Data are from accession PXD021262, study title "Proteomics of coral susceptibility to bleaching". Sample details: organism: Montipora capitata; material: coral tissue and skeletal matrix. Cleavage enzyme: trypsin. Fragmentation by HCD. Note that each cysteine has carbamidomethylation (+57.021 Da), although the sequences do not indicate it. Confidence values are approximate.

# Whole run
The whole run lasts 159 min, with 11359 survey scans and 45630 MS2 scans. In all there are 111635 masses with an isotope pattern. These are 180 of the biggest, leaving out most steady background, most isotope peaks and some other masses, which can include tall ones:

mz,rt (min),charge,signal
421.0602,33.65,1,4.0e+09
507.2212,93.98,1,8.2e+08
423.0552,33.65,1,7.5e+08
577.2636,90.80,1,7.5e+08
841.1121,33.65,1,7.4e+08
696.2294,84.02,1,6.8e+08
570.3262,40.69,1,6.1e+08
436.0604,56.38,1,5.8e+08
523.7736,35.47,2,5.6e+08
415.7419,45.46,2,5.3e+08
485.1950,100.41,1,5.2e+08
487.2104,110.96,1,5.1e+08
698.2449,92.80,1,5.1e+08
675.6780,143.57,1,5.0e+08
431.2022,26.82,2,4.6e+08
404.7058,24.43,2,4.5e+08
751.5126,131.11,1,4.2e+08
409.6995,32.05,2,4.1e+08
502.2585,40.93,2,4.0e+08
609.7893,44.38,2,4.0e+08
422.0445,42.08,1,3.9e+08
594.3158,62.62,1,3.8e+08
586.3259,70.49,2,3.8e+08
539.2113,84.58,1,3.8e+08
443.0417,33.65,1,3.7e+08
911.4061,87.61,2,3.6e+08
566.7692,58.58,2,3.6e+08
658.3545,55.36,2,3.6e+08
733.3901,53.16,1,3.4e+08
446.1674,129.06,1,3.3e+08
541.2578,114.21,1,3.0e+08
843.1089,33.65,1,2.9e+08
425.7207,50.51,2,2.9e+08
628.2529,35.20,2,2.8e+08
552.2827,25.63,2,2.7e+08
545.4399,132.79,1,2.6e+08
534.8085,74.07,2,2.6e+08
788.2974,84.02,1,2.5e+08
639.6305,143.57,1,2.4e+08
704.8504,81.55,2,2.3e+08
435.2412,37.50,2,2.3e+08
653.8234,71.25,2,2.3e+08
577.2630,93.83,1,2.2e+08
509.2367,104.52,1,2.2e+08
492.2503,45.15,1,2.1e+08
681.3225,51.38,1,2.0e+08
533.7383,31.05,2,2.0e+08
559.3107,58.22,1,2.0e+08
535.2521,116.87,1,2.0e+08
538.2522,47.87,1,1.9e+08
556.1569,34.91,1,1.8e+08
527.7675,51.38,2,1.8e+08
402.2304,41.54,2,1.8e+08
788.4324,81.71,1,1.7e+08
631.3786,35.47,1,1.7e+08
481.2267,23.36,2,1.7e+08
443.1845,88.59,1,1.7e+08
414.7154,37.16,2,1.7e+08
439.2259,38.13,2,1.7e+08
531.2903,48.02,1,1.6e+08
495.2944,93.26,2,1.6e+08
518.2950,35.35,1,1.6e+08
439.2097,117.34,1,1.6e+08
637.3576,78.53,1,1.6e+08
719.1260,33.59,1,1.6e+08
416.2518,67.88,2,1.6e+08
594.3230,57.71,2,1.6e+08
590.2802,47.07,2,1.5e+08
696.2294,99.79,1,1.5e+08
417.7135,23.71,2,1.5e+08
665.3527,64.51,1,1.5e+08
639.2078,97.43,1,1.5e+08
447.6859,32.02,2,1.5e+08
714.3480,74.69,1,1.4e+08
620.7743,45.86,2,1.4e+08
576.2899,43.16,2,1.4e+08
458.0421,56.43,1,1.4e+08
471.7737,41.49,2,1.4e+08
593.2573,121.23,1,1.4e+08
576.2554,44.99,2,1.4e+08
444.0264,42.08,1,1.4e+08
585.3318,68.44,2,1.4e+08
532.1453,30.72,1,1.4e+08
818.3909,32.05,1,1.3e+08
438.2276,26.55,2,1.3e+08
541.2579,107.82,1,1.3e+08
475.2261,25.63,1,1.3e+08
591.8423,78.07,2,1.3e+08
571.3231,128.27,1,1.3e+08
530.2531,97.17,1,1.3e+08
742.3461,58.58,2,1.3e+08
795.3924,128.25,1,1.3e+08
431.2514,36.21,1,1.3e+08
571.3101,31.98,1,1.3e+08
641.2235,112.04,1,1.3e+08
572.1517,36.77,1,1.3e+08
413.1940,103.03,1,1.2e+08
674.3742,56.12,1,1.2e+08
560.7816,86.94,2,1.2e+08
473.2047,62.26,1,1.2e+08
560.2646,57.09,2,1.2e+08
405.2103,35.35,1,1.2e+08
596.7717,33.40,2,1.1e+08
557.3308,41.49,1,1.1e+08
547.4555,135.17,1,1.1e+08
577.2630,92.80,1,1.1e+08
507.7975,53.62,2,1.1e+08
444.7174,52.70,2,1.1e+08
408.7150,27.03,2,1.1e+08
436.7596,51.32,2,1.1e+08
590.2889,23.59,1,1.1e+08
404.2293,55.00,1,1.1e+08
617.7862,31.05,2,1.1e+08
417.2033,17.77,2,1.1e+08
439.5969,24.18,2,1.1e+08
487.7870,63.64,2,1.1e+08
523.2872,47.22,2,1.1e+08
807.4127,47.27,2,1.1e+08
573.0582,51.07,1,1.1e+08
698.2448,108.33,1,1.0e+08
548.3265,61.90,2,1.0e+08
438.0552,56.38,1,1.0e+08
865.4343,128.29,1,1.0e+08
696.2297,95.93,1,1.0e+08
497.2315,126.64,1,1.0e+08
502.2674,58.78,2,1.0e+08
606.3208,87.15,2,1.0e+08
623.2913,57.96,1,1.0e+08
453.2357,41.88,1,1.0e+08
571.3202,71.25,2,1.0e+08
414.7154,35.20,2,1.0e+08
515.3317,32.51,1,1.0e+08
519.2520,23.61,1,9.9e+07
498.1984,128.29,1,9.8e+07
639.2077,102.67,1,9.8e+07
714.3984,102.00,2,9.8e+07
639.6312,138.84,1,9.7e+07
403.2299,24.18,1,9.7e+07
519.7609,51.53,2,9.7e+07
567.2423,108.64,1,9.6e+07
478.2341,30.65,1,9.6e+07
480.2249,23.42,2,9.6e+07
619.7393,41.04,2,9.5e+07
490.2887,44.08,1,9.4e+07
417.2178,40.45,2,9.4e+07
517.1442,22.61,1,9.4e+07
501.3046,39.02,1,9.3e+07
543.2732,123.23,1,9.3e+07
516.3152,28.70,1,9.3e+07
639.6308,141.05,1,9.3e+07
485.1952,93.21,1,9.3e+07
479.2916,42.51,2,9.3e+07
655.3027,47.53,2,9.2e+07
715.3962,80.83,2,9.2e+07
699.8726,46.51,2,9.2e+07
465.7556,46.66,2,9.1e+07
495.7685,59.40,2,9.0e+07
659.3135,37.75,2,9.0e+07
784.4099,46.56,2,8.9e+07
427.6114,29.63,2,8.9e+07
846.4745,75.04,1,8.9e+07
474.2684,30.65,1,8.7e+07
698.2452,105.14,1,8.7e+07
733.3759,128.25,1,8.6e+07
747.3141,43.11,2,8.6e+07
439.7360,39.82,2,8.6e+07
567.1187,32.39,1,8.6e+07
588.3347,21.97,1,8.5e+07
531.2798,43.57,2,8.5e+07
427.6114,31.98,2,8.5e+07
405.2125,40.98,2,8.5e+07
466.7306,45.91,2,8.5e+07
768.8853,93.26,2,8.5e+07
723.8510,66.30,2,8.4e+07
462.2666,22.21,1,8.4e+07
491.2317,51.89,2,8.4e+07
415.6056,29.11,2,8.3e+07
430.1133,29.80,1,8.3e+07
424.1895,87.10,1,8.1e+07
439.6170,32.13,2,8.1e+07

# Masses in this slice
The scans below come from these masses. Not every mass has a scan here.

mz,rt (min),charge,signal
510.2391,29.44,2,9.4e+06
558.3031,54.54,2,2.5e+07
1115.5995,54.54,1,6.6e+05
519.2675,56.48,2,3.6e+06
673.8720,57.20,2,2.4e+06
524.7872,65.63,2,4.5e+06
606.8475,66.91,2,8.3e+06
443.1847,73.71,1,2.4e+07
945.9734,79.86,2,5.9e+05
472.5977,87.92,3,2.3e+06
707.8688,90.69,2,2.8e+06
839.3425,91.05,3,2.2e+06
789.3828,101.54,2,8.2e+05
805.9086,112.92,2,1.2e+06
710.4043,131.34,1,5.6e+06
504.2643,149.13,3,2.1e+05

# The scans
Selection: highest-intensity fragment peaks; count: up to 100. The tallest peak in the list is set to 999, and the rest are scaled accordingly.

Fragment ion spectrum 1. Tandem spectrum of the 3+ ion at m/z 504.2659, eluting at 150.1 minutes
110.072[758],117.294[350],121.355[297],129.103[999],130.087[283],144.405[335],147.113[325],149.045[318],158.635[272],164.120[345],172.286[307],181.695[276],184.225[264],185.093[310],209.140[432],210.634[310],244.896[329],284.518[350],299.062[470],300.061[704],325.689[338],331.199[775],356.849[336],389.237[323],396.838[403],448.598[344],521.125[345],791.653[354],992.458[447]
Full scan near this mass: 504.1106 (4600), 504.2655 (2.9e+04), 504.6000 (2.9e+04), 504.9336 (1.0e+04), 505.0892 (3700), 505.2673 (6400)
Explained peaks: none
Leading candidate: no peptide assigned

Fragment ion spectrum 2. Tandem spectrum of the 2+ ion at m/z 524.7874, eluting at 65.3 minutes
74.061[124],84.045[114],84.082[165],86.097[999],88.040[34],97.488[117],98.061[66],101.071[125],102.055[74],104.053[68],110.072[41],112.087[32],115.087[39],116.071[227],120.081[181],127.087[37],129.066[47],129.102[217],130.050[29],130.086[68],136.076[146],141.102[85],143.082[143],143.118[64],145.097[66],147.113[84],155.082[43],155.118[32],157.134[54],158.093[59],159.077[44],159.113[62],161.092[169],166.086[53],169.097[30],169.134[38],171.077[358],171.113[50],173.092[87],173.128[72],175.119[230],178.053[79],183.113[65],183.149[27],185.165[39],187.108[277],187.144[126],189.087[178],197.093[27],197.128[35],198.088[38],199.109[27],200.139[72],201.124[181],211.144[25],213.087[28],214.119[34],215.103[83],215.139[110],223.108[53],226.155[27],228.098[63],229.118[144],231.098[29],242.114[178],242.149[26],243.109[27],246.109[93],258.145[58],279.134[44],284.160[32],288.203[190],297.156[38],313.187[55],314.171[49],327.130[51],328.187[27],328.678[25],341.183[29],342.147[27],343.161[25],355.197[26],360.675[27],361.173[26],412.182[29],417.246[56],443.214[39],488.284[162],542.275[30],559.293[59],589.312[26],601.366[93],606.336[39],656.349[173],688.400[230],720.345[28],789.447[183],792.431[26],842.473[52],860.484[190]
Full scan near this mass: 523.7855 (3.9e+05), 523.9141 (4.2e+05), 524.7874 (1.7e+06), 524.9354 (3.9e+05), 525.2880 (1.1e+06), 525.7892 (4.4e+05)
Explained peaks: 74.061 [imm T], 86.097 [imm L/I], 112.087 [imm R-17], 158.093 [y1-17], 161.092 [a2], 171.077 [b2-18], 175.119 [y1], 189.087 [b2], 242.114 [b3-18], 258.145 [int SLG], 288.203 [y2], 314.171 [int LGE[Methyl]], 343.161 [b4-18], 361.173 [b4], 488.284 [y4], 601.366 [y5], 688.400 [y6], 789.447 [y7], 842.473 [y8-18], 860.484 [y8]
Leading candidate: STATSLGE[Methyl]LR
Match probability: 0.70
Next best: other 0.30

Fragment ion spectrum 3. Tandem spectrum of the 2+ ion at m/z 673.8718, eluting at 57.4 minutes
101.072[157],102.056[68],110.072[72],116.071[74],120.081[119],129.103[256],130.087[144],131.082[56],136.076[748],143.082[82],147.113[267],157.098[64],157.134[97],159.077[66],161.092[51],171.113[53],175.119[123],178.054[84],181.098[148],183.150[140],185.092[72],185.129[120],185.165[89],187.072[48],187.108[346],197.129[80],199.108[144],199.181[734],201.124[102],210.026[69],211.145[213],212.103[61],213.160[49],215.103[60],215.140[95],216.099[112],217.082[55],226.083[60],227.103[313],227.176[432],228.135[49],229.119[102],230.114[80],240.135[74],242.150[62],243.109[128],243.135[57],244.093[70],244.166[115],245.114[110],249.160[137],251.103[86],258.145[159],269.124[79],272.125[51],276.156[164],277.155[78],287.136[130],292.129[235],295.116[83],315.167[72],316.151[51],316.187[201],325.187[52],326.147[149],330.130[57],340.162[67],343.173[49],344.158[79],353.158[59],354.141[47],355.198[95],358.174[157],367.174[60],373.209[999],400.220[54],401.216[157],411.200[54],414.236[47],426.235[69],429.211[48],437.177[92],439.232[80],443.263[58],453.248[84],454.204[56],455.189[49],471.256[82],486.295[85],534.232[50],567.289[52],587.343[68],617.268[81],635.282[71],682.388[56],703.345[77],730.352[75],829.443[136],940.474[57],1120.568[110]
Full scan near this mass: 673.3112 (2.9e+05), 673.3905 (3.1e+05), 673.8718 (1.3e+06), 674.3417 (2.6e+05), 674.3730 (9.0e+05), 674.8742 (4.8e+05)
Explained peaks: 101.072 [imm Q], 102.056 [imm E], 129.103 [y1-18], 130.087 [y1-17], 136.076 [imm Y], 147.113 [y1], 199.181 [a2], 227.176 [b2], 258.145 [y2-18], 276.156 [y2], 326.147 [int NQT-18], 344.158 [int NQT], 355.198 [y3-18], 373.209 [y3], 486.295 [y4], 534.232 [int YQNQ], 587.343 [y5], 829.443 [y7], 940.474 [y8-17], 1120.568 [y9]
Leading candidate: ILYQNQTIPEK
Match probability: 0.99

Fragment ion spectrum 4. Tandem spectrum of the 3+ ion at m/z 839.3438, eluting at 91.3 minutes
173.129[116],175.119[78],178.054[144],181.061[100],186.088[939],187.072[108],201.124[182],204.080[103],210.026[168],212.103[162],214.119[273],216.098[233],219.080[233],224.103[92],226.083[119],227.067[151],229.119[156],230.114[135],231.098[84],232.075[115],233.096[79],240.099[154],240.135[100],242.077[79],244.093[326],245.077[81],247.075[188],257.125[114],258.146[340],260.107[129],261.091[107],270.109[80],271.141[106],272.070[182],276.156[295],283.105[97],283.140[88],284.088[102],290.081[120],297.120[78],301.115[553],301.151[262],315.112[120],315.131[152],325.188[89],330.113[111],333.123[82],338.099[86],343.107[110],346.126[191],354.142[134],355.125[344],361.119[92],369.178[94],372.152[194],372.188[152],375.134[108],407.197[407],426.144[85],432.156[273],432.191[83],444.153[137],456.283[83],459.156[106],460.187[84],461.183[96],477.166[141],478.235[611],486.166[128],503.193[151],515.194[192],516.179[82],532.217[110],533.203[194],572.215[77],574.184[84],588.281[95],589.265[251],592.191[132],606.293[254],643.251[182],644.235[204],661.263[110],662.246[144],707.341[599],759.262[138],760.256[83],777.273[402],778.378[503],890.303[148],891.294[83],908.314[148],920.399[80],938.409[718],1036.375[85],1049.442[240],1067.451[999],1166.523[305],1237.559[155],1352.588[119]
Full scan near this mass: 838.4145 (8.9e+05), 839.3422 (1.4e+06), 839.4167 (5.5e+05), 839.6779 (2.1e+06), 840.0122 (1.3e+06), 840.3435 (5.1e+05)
Explained peaks: 186.088 [b2], 187.072 [int AD], 201.124 [int VE-28], 204.080 [int CA-28], 212.103 [int TQ-18], 216.098 [int QD-28], 219.080 [int DM-28], 227.067 [int ED-18], 229.119 [int VE], 230.114 [int TQ], 231.098 [int TE], 232.075 [int CA], 233.096 [int MT], 244.093 [int QD], 245.077 [int ED], 247.075 [int DM], 257.125 [int QQ], 258.146 [y2-18], 260.107 [int MQ], 261.091 [int ME], 272.070 [int EC-18], 276.156 [y2], 283.105 [b3-18], 283.140 [int ATQ-18], 284.088 [b3-17], 290.081 [int EC], 301.115 [b3], 301.151 [int ATQ], 315.112 [int CAT-18], 315.131 [int QDA], 333.123 [int CAT], 343.107 [int ECA-18], 346.126 [int TED], 361.119 [int ECA], 372.152 [int QQD], 372.188 [int ATQA], 375.134 [int DMQ], 407.197 [y3], 432.156 [b4], 432.191 [int TQAM], 460.187 [int AVEC], 461.183 [int CATQ], 477.166 [int DMTE], 478.235 [y4], 503.193 [int DMQQ], 515.194 [b5-18], 516.179 [b5-17], 533.203 [b5], 588.281 [y5-18], 589.265 [y5-17], 606.293 [y5], 644.235 [b6-18], 662.246 [b6], 707.341 [y6], 759.262 [b7-18], 777.273 [b7], 778.378 [y7], 890.303 [b8-18], 891.294 [b8-17], 908.314 [b8], 920.399 [y8-18], 938.409 [y8], 1036.375 [b9], 1049.442 [y9-18], 1067.451 [y9], 1166.523 [y10], 1237.559 [y11], 1352.588 [y12]
Leading candidate: NADMTEDMQQDAVECATQAMEK
Match probability: 0.99

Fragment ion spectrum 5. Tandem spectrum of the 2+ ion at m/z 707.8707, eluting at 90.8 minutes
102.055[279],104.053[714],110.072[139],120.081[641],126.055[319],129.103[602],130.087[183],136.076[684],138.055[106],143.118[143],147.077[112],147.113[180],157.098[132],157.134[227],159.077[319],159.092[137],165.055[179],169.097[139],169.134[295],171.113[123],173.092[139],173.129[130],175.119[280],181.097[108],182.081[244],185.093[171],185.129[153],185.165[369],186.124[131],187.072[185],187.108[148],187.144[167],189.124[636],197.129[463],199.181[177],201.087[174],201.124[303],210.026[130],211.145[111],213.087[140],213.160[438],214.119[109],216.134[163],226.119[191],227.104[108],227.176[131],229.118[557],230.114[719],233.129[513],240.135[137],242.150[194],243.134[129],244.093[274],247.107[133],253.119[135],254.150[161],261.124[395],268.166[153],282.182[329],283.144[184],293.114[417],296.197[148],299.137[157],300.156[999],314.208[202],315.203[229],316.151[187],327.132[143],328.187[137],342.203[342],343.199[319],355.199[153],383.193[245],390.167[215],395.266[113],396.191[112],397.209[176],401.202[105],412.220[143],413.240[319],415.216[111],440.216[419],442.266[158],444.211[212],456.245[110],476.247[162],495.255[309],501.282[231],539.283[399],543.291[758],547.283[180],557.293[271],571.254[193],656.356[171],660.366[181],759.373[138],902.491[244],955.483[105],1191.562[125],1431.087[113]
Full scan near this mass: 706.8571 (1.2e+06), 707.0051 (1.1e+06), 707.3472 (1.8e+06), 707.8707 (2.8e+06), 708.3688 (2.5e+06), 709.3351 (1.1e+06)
Explained peaks: 102.055 [imm E], 104.053 [imm M], 159.077 [b2], 171.113 [y2-18], 189.124 [y2], 230.114 [b3], 315.203 [a4], 343.199 [b4], 442.266 [b5], 539.283 [b6-18], 557.293 [b6], 656.356 [b7], 759.373 [y8]
Leading candidate: TGAIVDVPVGEGMLG
Match probability: 0.99

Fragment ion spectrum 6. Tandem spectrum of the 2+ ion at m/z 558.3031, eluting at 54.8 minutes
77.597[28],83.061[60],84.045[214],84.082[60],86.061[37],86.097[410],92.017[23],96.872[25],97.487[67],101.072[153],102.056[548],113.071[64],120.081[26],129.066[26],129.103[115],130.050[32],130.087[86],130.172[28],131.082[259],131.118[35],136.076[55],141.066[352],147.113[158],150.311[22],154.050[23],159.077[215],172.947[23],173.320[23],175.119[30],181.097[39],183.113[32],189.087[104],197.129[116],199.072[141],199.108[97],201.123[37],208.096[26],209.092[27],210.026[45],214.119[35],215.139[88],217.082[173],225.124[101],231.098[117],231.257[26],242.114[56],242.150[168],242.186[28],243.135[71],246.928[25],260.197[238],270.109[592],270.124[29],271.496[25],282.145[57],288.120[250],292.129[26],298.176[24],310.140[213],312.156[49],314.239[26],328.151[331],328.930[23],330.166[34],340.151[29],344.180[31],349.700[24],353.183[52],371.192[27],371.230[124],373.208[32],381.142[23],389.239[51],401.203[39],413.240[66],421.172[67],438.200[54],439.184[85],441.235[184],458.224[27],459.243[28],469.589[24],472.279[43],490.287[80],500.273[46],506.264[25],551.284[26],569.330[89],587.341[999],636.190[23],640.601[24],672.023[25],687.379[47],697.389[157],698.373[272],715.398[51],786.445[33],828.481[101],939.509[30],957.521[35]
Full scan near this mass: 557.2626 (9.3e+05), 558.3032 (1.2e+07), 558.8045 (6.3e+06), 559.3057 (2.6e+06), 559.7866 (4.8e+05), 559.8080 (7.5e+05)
Explained peaks: 84.045 [imm E-18], 84.082 [imm K-17], 86.097 [imm L/I], 101.072 [imm Q], 102.056 [imm E], 129.103 [y1-18], 130.087 [y1-17], 131.082 [a2], 141.066 [b2-18], 147.113 [y1], 159.077 [b2], 181.097 [int PT-18], 189.087 [int SE-28], 199.072 [int SE-18], 199.108 [int PT], 215.139 [int EL-28], 217.082 [int SE], 225.124 [int EL-18], 231.098 [int TE], 242.150 [int LQ], 242.186 [y2-18], 243.135 [int EL], 260.197 [y2], 270.109 [b3-18], 288.120 [b3], 310.140 [int PTE-18], 312.156 [int SEL-18], 328.151 [int PTE], 330.166 [int SEL], 344.180 [int TEL], 353.183 [int ELQ-18], 371.192 [int ELQ], 371.230 [y3-18], 373.208 [a4], 389.239 [y3], 401.203 [b4], 441.235 [int PTEL], 458.224 [int SELQ], 472.279 [y4-18], 490.287 [y4], 569.330 [y5-18], 587.341 [y5], 697.389 [y6-18], 698.373 [y6-17], 715.398 [y6], 828.481 [y7], 939.509 [y8-18], 957.521 [y8]
Leading candidate: ASELQPTELK
Match probability: 0.99

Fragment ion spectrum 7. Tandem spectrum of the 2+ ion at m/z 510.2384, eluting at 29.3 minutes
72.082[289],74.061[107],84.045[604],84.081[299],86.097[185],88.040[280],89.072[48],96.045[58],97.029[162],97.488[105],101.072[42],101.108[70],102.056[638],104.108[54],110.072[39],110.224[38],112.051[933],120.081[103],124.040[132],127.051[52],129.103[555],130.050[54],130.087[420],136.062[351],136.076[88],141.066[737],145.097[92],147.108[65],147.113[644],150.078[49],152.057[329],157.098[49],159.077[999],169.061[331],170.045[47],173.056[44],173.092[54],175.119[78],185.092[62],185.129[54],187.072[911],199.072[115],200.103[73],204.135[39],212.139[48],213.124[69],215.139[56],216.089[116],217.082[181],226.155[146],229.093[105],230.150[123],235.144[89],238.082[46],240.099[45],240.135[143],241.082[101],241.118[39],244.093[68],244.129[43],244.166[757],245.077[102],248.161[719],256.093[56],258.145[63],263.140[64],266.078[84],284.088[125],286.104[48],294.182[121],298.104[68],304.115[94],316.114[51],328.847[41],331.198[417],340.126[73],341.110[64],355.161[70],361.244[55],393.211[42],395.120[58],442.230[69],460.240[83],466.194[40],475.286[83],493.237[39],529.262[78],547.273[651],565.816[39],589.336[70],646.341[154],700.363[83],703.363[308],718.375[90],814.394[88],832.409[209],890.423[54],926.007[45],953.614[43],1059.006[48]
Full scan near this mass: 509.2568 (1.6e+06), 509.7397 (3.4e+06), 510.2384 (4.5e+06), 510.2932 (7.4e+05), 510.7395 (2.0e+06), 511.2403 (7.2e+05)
Explained peaks: 74.061 [imm T], 84.045 [imm E-18], 84.081 [imm K-17], 86.097 [imm L/I], 88.040 [imm D], 101.108 [imm K], 102.056 [a1], 129.103 [y1-18], 130.087 [y1-17], 147.113 [y1], 159.077 [a2], 169.061 [b2-18], 187.072 [b2], 230.150 [y2-18], 248.161 [y2], 284.088 [b3-18], 361.244 [y3], 475.286 [y4], 589.336 [y5], 700.363 [y6-18], 718.375 [y6], 890.423 [y8]
Leading candidate: EGDENNLTK
Match probability: 0.99

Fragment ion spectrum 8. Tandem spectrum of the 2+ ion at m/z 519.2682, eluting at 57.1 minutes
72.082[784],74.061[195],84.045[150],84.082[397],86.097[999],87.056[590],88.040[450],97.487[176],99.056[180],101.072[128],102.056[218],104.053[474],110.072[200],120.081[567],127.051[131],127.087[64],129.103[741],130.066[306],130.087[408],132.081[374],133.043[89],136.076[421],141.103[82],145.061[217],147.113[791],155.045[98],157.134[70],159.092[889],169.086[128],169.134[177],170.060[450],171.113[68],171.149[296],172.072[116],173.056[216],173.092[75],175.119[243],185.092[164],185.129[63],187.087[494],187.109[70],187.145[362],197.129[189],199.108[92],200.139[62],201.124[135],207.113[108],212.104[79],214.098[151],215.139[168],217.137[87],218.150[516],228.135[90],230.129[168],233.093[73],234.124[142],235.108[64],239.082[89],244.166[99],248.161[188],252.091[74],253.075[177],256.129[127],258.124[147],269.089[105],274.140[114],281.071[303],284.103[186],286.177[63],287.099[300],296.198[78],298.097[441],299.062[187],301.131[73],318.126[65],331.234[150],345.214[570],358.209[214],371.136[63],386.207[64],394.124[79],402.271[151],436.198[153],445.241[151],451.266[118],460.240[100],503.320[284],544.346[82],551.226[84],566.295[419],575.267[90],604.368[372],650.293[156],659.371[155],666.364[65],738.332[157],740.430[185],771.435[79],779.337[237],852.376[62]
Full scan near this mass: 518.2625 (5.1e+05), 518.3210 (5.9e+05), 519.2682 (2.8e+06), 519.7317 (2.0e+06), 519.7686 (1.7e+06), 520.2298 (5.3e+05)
Explained peaks: 74.061 [imm T], 84.082 [imm K-17], 86.097 [imm L/I], 87.056 [imm N], 88.040 [a1], 120.081 [imm F], 129.103 [y1-18], 130.087 [y1-17], 145.061 [a2], 147.113 [y1], 155.045 [b2-18], 173.056 [b2], 200.139 [y2-18], 201.124 [y2-17], 218.150 [y2], 256.129 [int TTA-18], 269.089 [b3-18], 274.140 [int TTA], 286.177 [int TAI], 287.099 [b3], 331.234 [y3], 402.271 [y4], 503.320 [y5], 604.368 [y6]
Leading candidate: DGNFTTAIAK
Match probability: 0.99

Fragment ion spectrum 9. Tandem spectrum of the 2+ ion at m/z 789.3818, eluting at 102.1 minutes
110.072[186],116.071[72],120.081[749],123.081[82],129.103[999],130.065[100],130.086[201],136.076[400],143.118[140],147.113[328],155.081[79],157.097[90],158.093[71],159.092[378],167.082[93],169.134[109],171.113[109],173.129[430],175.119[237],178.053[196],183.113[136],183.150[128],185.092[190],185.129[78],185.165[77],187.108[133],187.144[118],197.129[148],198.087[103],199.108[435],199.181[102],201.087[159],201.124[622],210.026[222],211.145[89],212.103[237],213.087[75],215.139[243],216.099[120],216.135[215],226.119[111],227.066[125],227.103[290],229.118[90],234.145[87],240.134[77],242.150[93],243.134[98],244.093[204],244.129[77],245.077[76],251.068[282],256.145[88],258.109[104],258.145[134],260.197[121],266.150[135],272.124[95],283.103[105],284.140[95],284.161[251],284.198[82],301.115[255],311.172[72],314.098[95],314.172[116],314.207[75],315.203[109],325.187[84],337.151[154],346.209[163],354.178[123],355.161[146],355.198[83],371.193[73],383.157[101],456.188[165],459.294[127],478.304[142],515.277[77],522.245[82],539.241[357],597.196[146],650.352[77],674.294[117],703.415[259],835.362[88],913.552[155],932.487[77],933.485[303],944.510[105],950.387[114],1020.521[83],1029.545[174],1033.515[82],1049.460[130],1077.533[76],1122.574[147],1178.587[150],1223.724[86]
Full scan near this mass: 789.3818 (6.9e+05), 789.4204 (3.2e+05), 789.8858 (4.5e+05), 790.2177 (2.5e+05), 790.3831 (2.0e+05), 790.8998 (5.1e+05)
Explained peaks: 120.081 [imm F], 129.103 [y1-18], 130.086 [y1-17], 147.113 [y1], 159.092 [imm W], 216.099 [a2], 227.066 [b2-17], 240.134 [int GVT-18], 244.093 [b2], 258.145 [int GVT], 260.197 [y2], 272.124 [int DGV], 283.103 [b3-18], 301.115 [b3], 314.207 [y3-17], 383.157 [b4-17], 456.188 [int PWGD], 478.304 [y4], 650.352 [y6], 674.294 [int PWGDFA], 933.485 [y8], 1020.521 [y9], 1077.533 [y10], 1178.587 [y11]
Leading candidate: QDGVTGSPWGDFAIK
Match probability: 0.90

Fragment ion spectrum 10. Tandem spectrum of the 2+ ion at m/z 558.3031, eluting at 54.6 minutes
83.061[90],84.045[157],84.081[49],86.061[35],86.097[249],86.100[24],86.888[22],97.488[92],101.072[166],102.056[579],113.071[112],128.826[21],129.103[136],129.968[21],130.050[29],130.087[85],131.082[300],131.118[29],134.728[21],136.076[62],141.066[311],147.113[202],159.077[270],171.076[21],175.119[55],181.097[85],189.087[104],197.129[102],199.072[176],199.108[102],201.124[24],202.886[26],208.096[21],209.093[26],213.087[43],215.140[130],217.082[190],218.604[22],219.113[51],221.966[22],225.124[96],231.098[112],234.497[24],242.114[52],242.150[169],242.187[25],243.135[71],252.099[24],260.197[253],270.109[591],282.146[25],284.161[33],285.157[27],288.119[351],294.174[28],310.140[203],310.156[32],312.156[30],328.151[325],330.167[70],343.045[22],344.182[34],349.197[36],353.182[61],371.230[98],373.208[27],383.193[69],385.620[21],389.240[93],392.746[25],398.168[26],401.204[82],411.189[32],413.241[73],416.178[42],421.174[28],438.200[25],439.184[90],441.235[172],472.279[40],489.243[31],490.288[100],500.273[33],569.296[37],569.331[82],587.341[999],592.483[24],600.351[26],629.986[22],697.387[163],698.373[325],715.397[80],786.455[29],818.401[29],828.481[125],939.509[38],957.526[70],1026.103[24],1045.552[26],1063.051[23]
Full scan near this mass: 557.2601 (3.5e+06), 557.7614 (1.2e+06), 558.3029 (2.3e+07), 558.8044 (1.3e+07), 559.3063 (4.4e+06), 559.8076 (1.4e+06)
Same precursor as scan 6 and at about the same time. The peaks in common include that scan's y1, y2, y3, y4, y5, y6, y7 and y8.
Explained peaks: 84.045 [imm E-18], 84.081 [imm K-17], 86.097 [imm L/I], 101.072 [imm Q], 102.056 [imm E], 129.103 [y1-18], 130.087 [y1-17], 131.082 [a2], 141.066 [b2-18], 147.113 [y1], 159.077 [b2], 181.097 [int PT-18], 189.087 [int SE-28], 199.072 [int SE-18], 199.108 [int PT], 213.087 [int TE-18], 215.140 [int EL-28], 217.082 [int SE], 225.124 [int EL-18], 231.098 [int TE], 242.150 [int LQ], 242.187 [y2-18], 243.135 [int EL], 260.197 [y2], 270.109 [b3-18], 288.119 [b3], 294.174 [y5^2], 310.140 [int PTE-18], 312.156 [int SEL-18], 328.151 [int PTE], 330.167 [int SEL], 344.182 [int TEL], 349.197 [y6-18^2], 371.230 [y3-18], 373.208 [a4], 383.193 [b4-18], 389.240 [y3], 401.204 [b4], 441.235 [int PTEL], 472.279 [y4-18], 490.288 [y4], 569.331 [y5-18], 587.341 [y5], 697.387 [y6-18], 698.373 [y6-17], 715.397 [y6], 828.481 [y7], 939.509 [y8-18], 957.526 [y8]
Leading candidate: ASELQPTELK
Match probability: 0.99

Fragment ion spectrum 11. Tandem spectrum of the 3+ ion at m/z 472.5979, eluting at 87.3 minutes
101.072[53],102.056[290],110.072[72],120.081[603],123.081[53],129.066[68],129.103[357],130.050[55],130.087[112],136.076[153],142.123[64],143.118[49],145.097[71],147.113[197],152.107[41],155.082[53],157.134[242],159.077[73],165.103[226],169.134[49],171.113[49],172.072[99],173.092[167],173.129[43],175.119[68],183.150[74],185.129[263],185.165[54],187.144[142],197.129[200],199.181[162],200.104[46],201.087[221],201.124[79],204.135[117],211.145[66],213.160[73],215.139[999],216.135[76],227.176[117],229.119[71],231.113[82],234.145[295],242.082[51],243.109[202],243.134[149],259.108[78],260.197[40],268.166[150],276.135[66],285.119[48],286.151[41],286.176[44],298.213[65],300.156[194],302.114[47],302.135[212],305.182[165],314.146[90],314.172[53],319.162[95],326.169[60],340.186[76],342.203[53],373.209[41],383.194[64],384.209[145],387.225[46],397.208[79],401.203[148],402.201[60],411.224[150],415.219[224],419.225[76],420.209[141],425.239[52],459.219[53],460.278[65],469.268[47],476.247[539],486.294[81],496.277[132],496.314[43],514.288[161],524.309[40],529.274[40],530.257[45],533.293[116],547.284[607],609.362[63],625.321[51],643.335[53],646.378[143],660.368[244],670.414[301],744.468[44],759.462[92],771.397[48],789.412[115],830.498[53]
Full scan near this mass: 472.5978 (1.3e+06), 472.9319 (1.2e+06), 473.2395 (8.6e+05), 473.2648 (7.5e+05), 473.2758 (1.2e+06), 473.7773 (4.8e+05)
Explained peaks: 102.056 [imm E], 129.103 [y1-18], 130.087 [y1-17], 147.113 [y1], 187.144 [a2], 197.129 [b2-18], 215.139 [b2], 216.135 [y2-18], 234.145 [y2], 243.109 [int AGN], 268.166 [b3-18], 286.176 [b3], 300.156 [int AEV], 302.135 [int TAE], 305.182 [y3], 314.146 [int AGNA], 314.172 [int ELA], 342.203 [int EVL], 387.225 [a4], 397.208 [b4-18], 401.203 [int TAEV], 402.201 [y4-17], 415.219 [b4], 419.225 [y4], 459.219 [y5-17], 476.247 [y5], 486.294 [a5], 496.277 [b5-18], 514.288 [b5], 529.274 [y6-18], 530.257 [y6-17], 547.284 [y6], 609.362 [b6-18], 660.368 [y7], 771.397 [y8-18], 789.412 [y8]
Leading candidate: LTAEVLELAGNASK
Match probability: 0.99

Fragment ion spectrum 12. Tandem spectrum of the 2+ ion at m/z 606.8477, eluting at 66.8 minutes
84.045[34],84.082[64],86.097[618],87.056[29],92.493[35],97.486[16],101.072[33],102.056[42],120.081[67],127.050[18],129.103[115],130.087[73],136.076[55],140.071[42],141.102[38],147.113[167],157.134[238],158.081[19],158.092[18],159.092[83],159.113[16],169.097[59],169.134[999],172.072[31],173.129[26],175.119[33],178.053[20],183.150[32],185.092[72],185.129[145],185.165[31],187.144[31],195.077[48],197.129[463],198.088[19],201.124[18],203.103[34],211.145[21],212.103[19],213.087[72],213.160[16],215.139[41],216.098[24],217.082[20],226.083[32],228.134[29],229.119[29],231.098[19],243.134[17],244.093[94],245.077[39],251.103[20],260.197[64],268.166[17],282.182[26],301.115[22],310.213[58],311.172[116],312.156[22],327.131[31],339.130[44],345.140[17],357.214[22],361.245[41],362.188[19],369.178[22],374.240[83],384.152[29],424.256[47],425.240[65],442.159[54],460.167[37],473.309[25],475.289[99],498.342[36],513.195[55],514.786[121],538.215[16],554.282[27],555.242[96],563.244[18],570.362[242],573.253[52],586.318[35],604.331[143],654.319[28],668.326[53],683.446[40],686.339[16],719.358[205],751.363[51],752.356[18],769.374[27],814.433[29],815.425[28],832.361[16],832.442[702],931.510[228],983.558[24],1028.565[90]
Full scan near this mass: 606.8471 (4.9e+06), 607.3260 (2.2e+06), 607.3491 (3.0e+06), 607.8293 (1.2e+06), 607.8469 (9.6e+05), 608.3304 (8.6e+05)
Explained peaks: 84.045 [imm E-18], 84.082 [imm K-17], 86.097 [imm L/I], 87.056 [imm N], 102.056 [imm E], 129.103 [y1-18], 130.087 [y1-17], 147.113 [y1], 157.134 [a2], 185.129 [b2], 260.197 [y2], 268.166 [int APV], 282.182 [b3], 310.213 [int PVL], 327.131 [int ENT-18], 345.140 [int ENT], 361.245 [y3], 425.240 [int PVLD], 460.167 [int DENT], 475.289 [y4], 514.786 [y9^2], 554.282 [int PVLDE], 586.318 [y5-18], 604.331 [y5], 668.326 [int PVLDEN], 719.358 [y6], 814.433 [y7-18], 832.442 [y7], 931.510 [y8], 1028.565 [y9]
Leading candidate: IAPVLDENTIK
Match probability: 0.99

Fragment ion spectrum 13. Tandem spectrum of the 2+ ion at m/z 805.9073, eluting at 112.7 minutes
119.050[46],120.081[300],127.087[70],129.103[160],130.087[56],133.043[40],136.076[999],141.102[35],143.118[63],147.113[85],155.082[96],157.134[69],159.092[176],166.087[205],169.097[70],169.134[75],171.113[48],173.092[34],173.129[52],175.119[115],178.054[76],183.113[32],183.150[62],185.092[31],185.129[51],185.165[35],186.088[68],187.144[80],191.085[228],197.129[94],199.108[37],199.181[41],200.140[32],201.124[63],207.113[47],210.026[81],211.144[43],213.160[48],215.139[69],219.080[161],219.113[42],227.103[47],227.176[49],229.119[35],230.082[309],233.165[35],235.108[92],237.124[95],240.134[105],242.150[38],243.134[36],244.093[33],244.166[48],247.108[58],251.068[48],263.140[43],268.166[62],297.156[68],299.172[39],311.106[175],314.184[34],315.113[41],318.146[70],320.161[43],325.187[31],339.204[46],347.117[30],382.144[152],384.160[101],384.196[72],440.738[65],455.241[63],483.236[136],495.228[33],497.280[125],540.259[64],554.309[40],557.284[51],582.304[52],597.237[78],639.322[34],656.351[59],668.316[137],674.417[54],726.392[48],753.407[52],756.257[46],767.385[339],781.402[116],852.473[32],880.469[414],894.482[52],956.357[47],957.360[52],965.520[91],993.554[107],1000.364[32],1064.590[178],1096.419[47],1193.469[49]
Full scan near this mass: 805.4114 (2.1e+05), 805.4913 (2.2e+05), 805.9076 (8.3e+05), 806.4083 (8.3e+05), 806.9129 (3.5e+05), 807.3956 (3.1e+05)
Explained peaks: 120.081 [imm F], 136.076 [imm Y], 159.092 [imm W], 166.087 [y1], 169.134 [a2], 197.129 [b2], 219.113 [y2-18], 237.124 [y2], 240.134 [int PAA], 268.166 [b3], 297.156 [int PAAG], 299.172 [int GQI], 320.161 [y3-64], 339.204 [b4], 382.144 [int AYM[Oxidation]], 384.160 [y3], 483.236 [int PAAGW], 495.228 [int LAYM[Oxidation]], 540.259 [int PAAGWG], 554.309 [a6], 582.304 [b6], 639.322 [b7], 767.385 [b8], 852.473 [a9], 880.469 [b9], 993.554 [b10], 1064.590 [b11]
Leading candidate: VPAAGWGQILAYM[Oxidation]AF
Match probability: 0.99

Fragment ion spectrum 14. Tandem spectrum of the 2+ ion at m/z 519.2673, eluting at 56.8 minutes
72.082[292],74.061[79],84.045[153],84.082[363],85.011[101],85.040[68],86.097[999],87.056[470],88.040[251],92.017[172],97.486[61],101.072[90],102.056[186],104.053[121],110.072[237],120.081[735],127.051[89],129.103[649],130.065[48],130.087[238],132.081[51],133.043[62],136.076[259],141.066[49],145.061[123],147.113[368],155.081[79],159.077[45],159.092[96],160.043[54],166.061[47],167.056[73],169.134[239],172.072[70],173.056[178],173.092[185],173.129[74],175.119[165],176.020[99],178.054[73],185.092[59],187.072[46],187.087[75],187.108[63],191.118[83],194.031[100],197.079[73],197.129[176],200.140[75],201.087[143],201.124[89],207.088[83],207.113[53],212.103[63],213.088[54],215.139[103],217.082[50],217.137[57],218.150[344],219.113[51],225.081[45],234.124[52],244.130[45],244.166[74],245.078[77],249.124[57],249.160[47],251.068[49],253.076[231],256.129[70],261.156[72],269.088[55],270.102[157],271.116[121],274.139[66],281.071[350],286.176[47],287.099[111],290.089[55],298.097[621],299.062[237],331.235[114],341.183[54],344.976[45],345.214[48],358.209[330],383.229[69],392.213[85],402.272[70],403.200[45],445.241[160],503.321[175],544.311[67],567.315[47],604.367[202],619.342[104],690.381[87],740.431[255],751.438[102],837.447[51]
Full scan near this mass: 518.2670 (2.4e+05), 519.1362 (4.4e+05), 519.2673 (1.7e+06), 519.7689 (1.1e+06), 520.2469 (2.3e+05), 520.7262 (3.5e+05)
Same precursor as scan 8 and at about the same time. Shared peaks include that scan's b2, b3, y1, y2, y3, y4, y5 and y6.
Explained peaks: 74.061 [imm T], 84.082 [imm K-17], 86.097 [imm L/I], 87.056 [imm N], 88.040 [a1], 120.081 [imm F], 129.103 [y1-18], 130.087 [y1-17], 145.061 [a2], 147.113 [y1], 173.056 [b2], 200.140 [y2-18], 201.124 [y2-17], 218.150 [y2], 256.129 [int TTA-18], 269.088 [b3-18], 274.139 [int TTA], 286.176 [int TAI], 287.099 [b3], 331.235 [y3], 402.272 [y4], 503.321 [y5], 604.367 [y6], 751.438 [y7]
Leading candidate: DGNFTTAIAK
Match probability: 0.99

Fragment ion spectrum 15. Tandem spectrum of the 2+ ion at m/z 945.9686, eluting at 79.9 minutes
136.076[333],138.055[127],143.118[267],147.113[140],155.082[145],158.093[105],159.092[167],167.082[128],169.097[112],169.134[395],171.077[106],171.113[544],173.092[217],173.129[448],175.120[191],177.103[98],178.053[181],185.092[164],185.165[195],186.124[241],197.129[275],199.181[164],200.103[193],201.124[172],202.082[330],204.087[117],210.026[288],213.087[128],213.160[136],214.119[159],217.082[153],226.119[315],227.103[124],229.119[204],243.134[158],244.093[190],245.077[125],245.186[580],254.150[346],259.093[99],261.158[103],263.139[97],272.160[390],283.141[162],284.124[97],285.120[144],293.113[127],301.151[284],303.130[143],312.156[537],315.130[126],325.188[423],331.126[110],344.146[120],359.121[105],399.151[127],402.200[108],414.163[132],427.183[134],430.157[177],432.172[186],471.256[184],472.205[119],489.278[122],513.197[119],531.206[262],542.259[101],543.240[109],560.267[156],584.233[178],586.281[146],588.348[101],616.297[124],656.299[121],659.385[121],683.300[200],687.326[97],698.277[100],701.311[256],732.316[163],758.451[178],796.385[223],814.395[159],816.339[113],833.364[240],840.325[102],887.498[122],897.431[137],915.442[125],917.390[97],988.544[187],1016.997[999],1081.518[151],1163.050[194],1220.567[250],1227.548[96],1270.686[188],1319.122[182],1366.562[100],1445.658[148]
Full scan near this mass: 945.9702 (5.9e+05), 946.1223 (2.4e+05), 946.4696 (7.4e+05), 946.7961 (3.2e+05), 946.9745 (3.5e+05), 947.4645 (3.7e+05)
Explained peaks: 143.118 [a2], 171.113 [b2], 245.186 [y2], 254.150 [b3-18], 272.160 [b3], 283.141 [int TAQ-18], 285.120 [int TSN-18], 301.151 [int TAQ], 303.130 [int TSN], 315.130 [int AQD], 325.188 [b4-18], 331.126 [int TGDG], 344.146 [int DDI], 359.121 [int QDD], 402.200 [int TSNV], 430.157 [int AQDD], 471.256 [b5], 472.205 [int QDDI], 586.281 [b6], 683.300 [b7-18], 701.311 [b7], 796.385 [b8-18], 814.395 [b8], 897.431 [b9-18], 915.442 [b9], 1227.548 [b13-18]
Leading candidate: VATAQDDITGDGTTSNVLI
Match probability: 0.90

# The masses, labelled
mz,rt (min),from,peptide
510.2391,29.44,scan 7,EGDENNLTK
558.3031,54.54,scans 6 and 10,ASELQPTELK
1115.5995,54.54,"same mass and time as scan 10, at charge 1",ASELQPTELK
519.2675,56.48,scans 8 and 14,DGNFTTAIAK
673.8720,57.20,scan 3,ILYQNQTIPEK
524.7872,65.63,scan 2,STATSLGE[Methyl]LR (uncertain)
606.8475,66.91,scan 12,IAPVLDENTIK
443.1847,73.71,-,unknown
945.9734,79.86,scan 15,VATAQDDITGDGTTSNVLI
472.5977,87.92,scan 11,LTAEVLELAGNASK
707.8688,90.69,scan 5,TGAIVDVPVGEGMLG
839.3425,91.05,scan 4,NADMTEDMQQDAVECATQAMEK
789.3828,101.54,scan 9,QDGVTGSPWGDFAIK
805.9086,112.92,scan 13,VPAAGWGQILAYM[Oxidation]AF
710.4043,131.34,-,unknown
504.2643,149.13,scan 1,unknown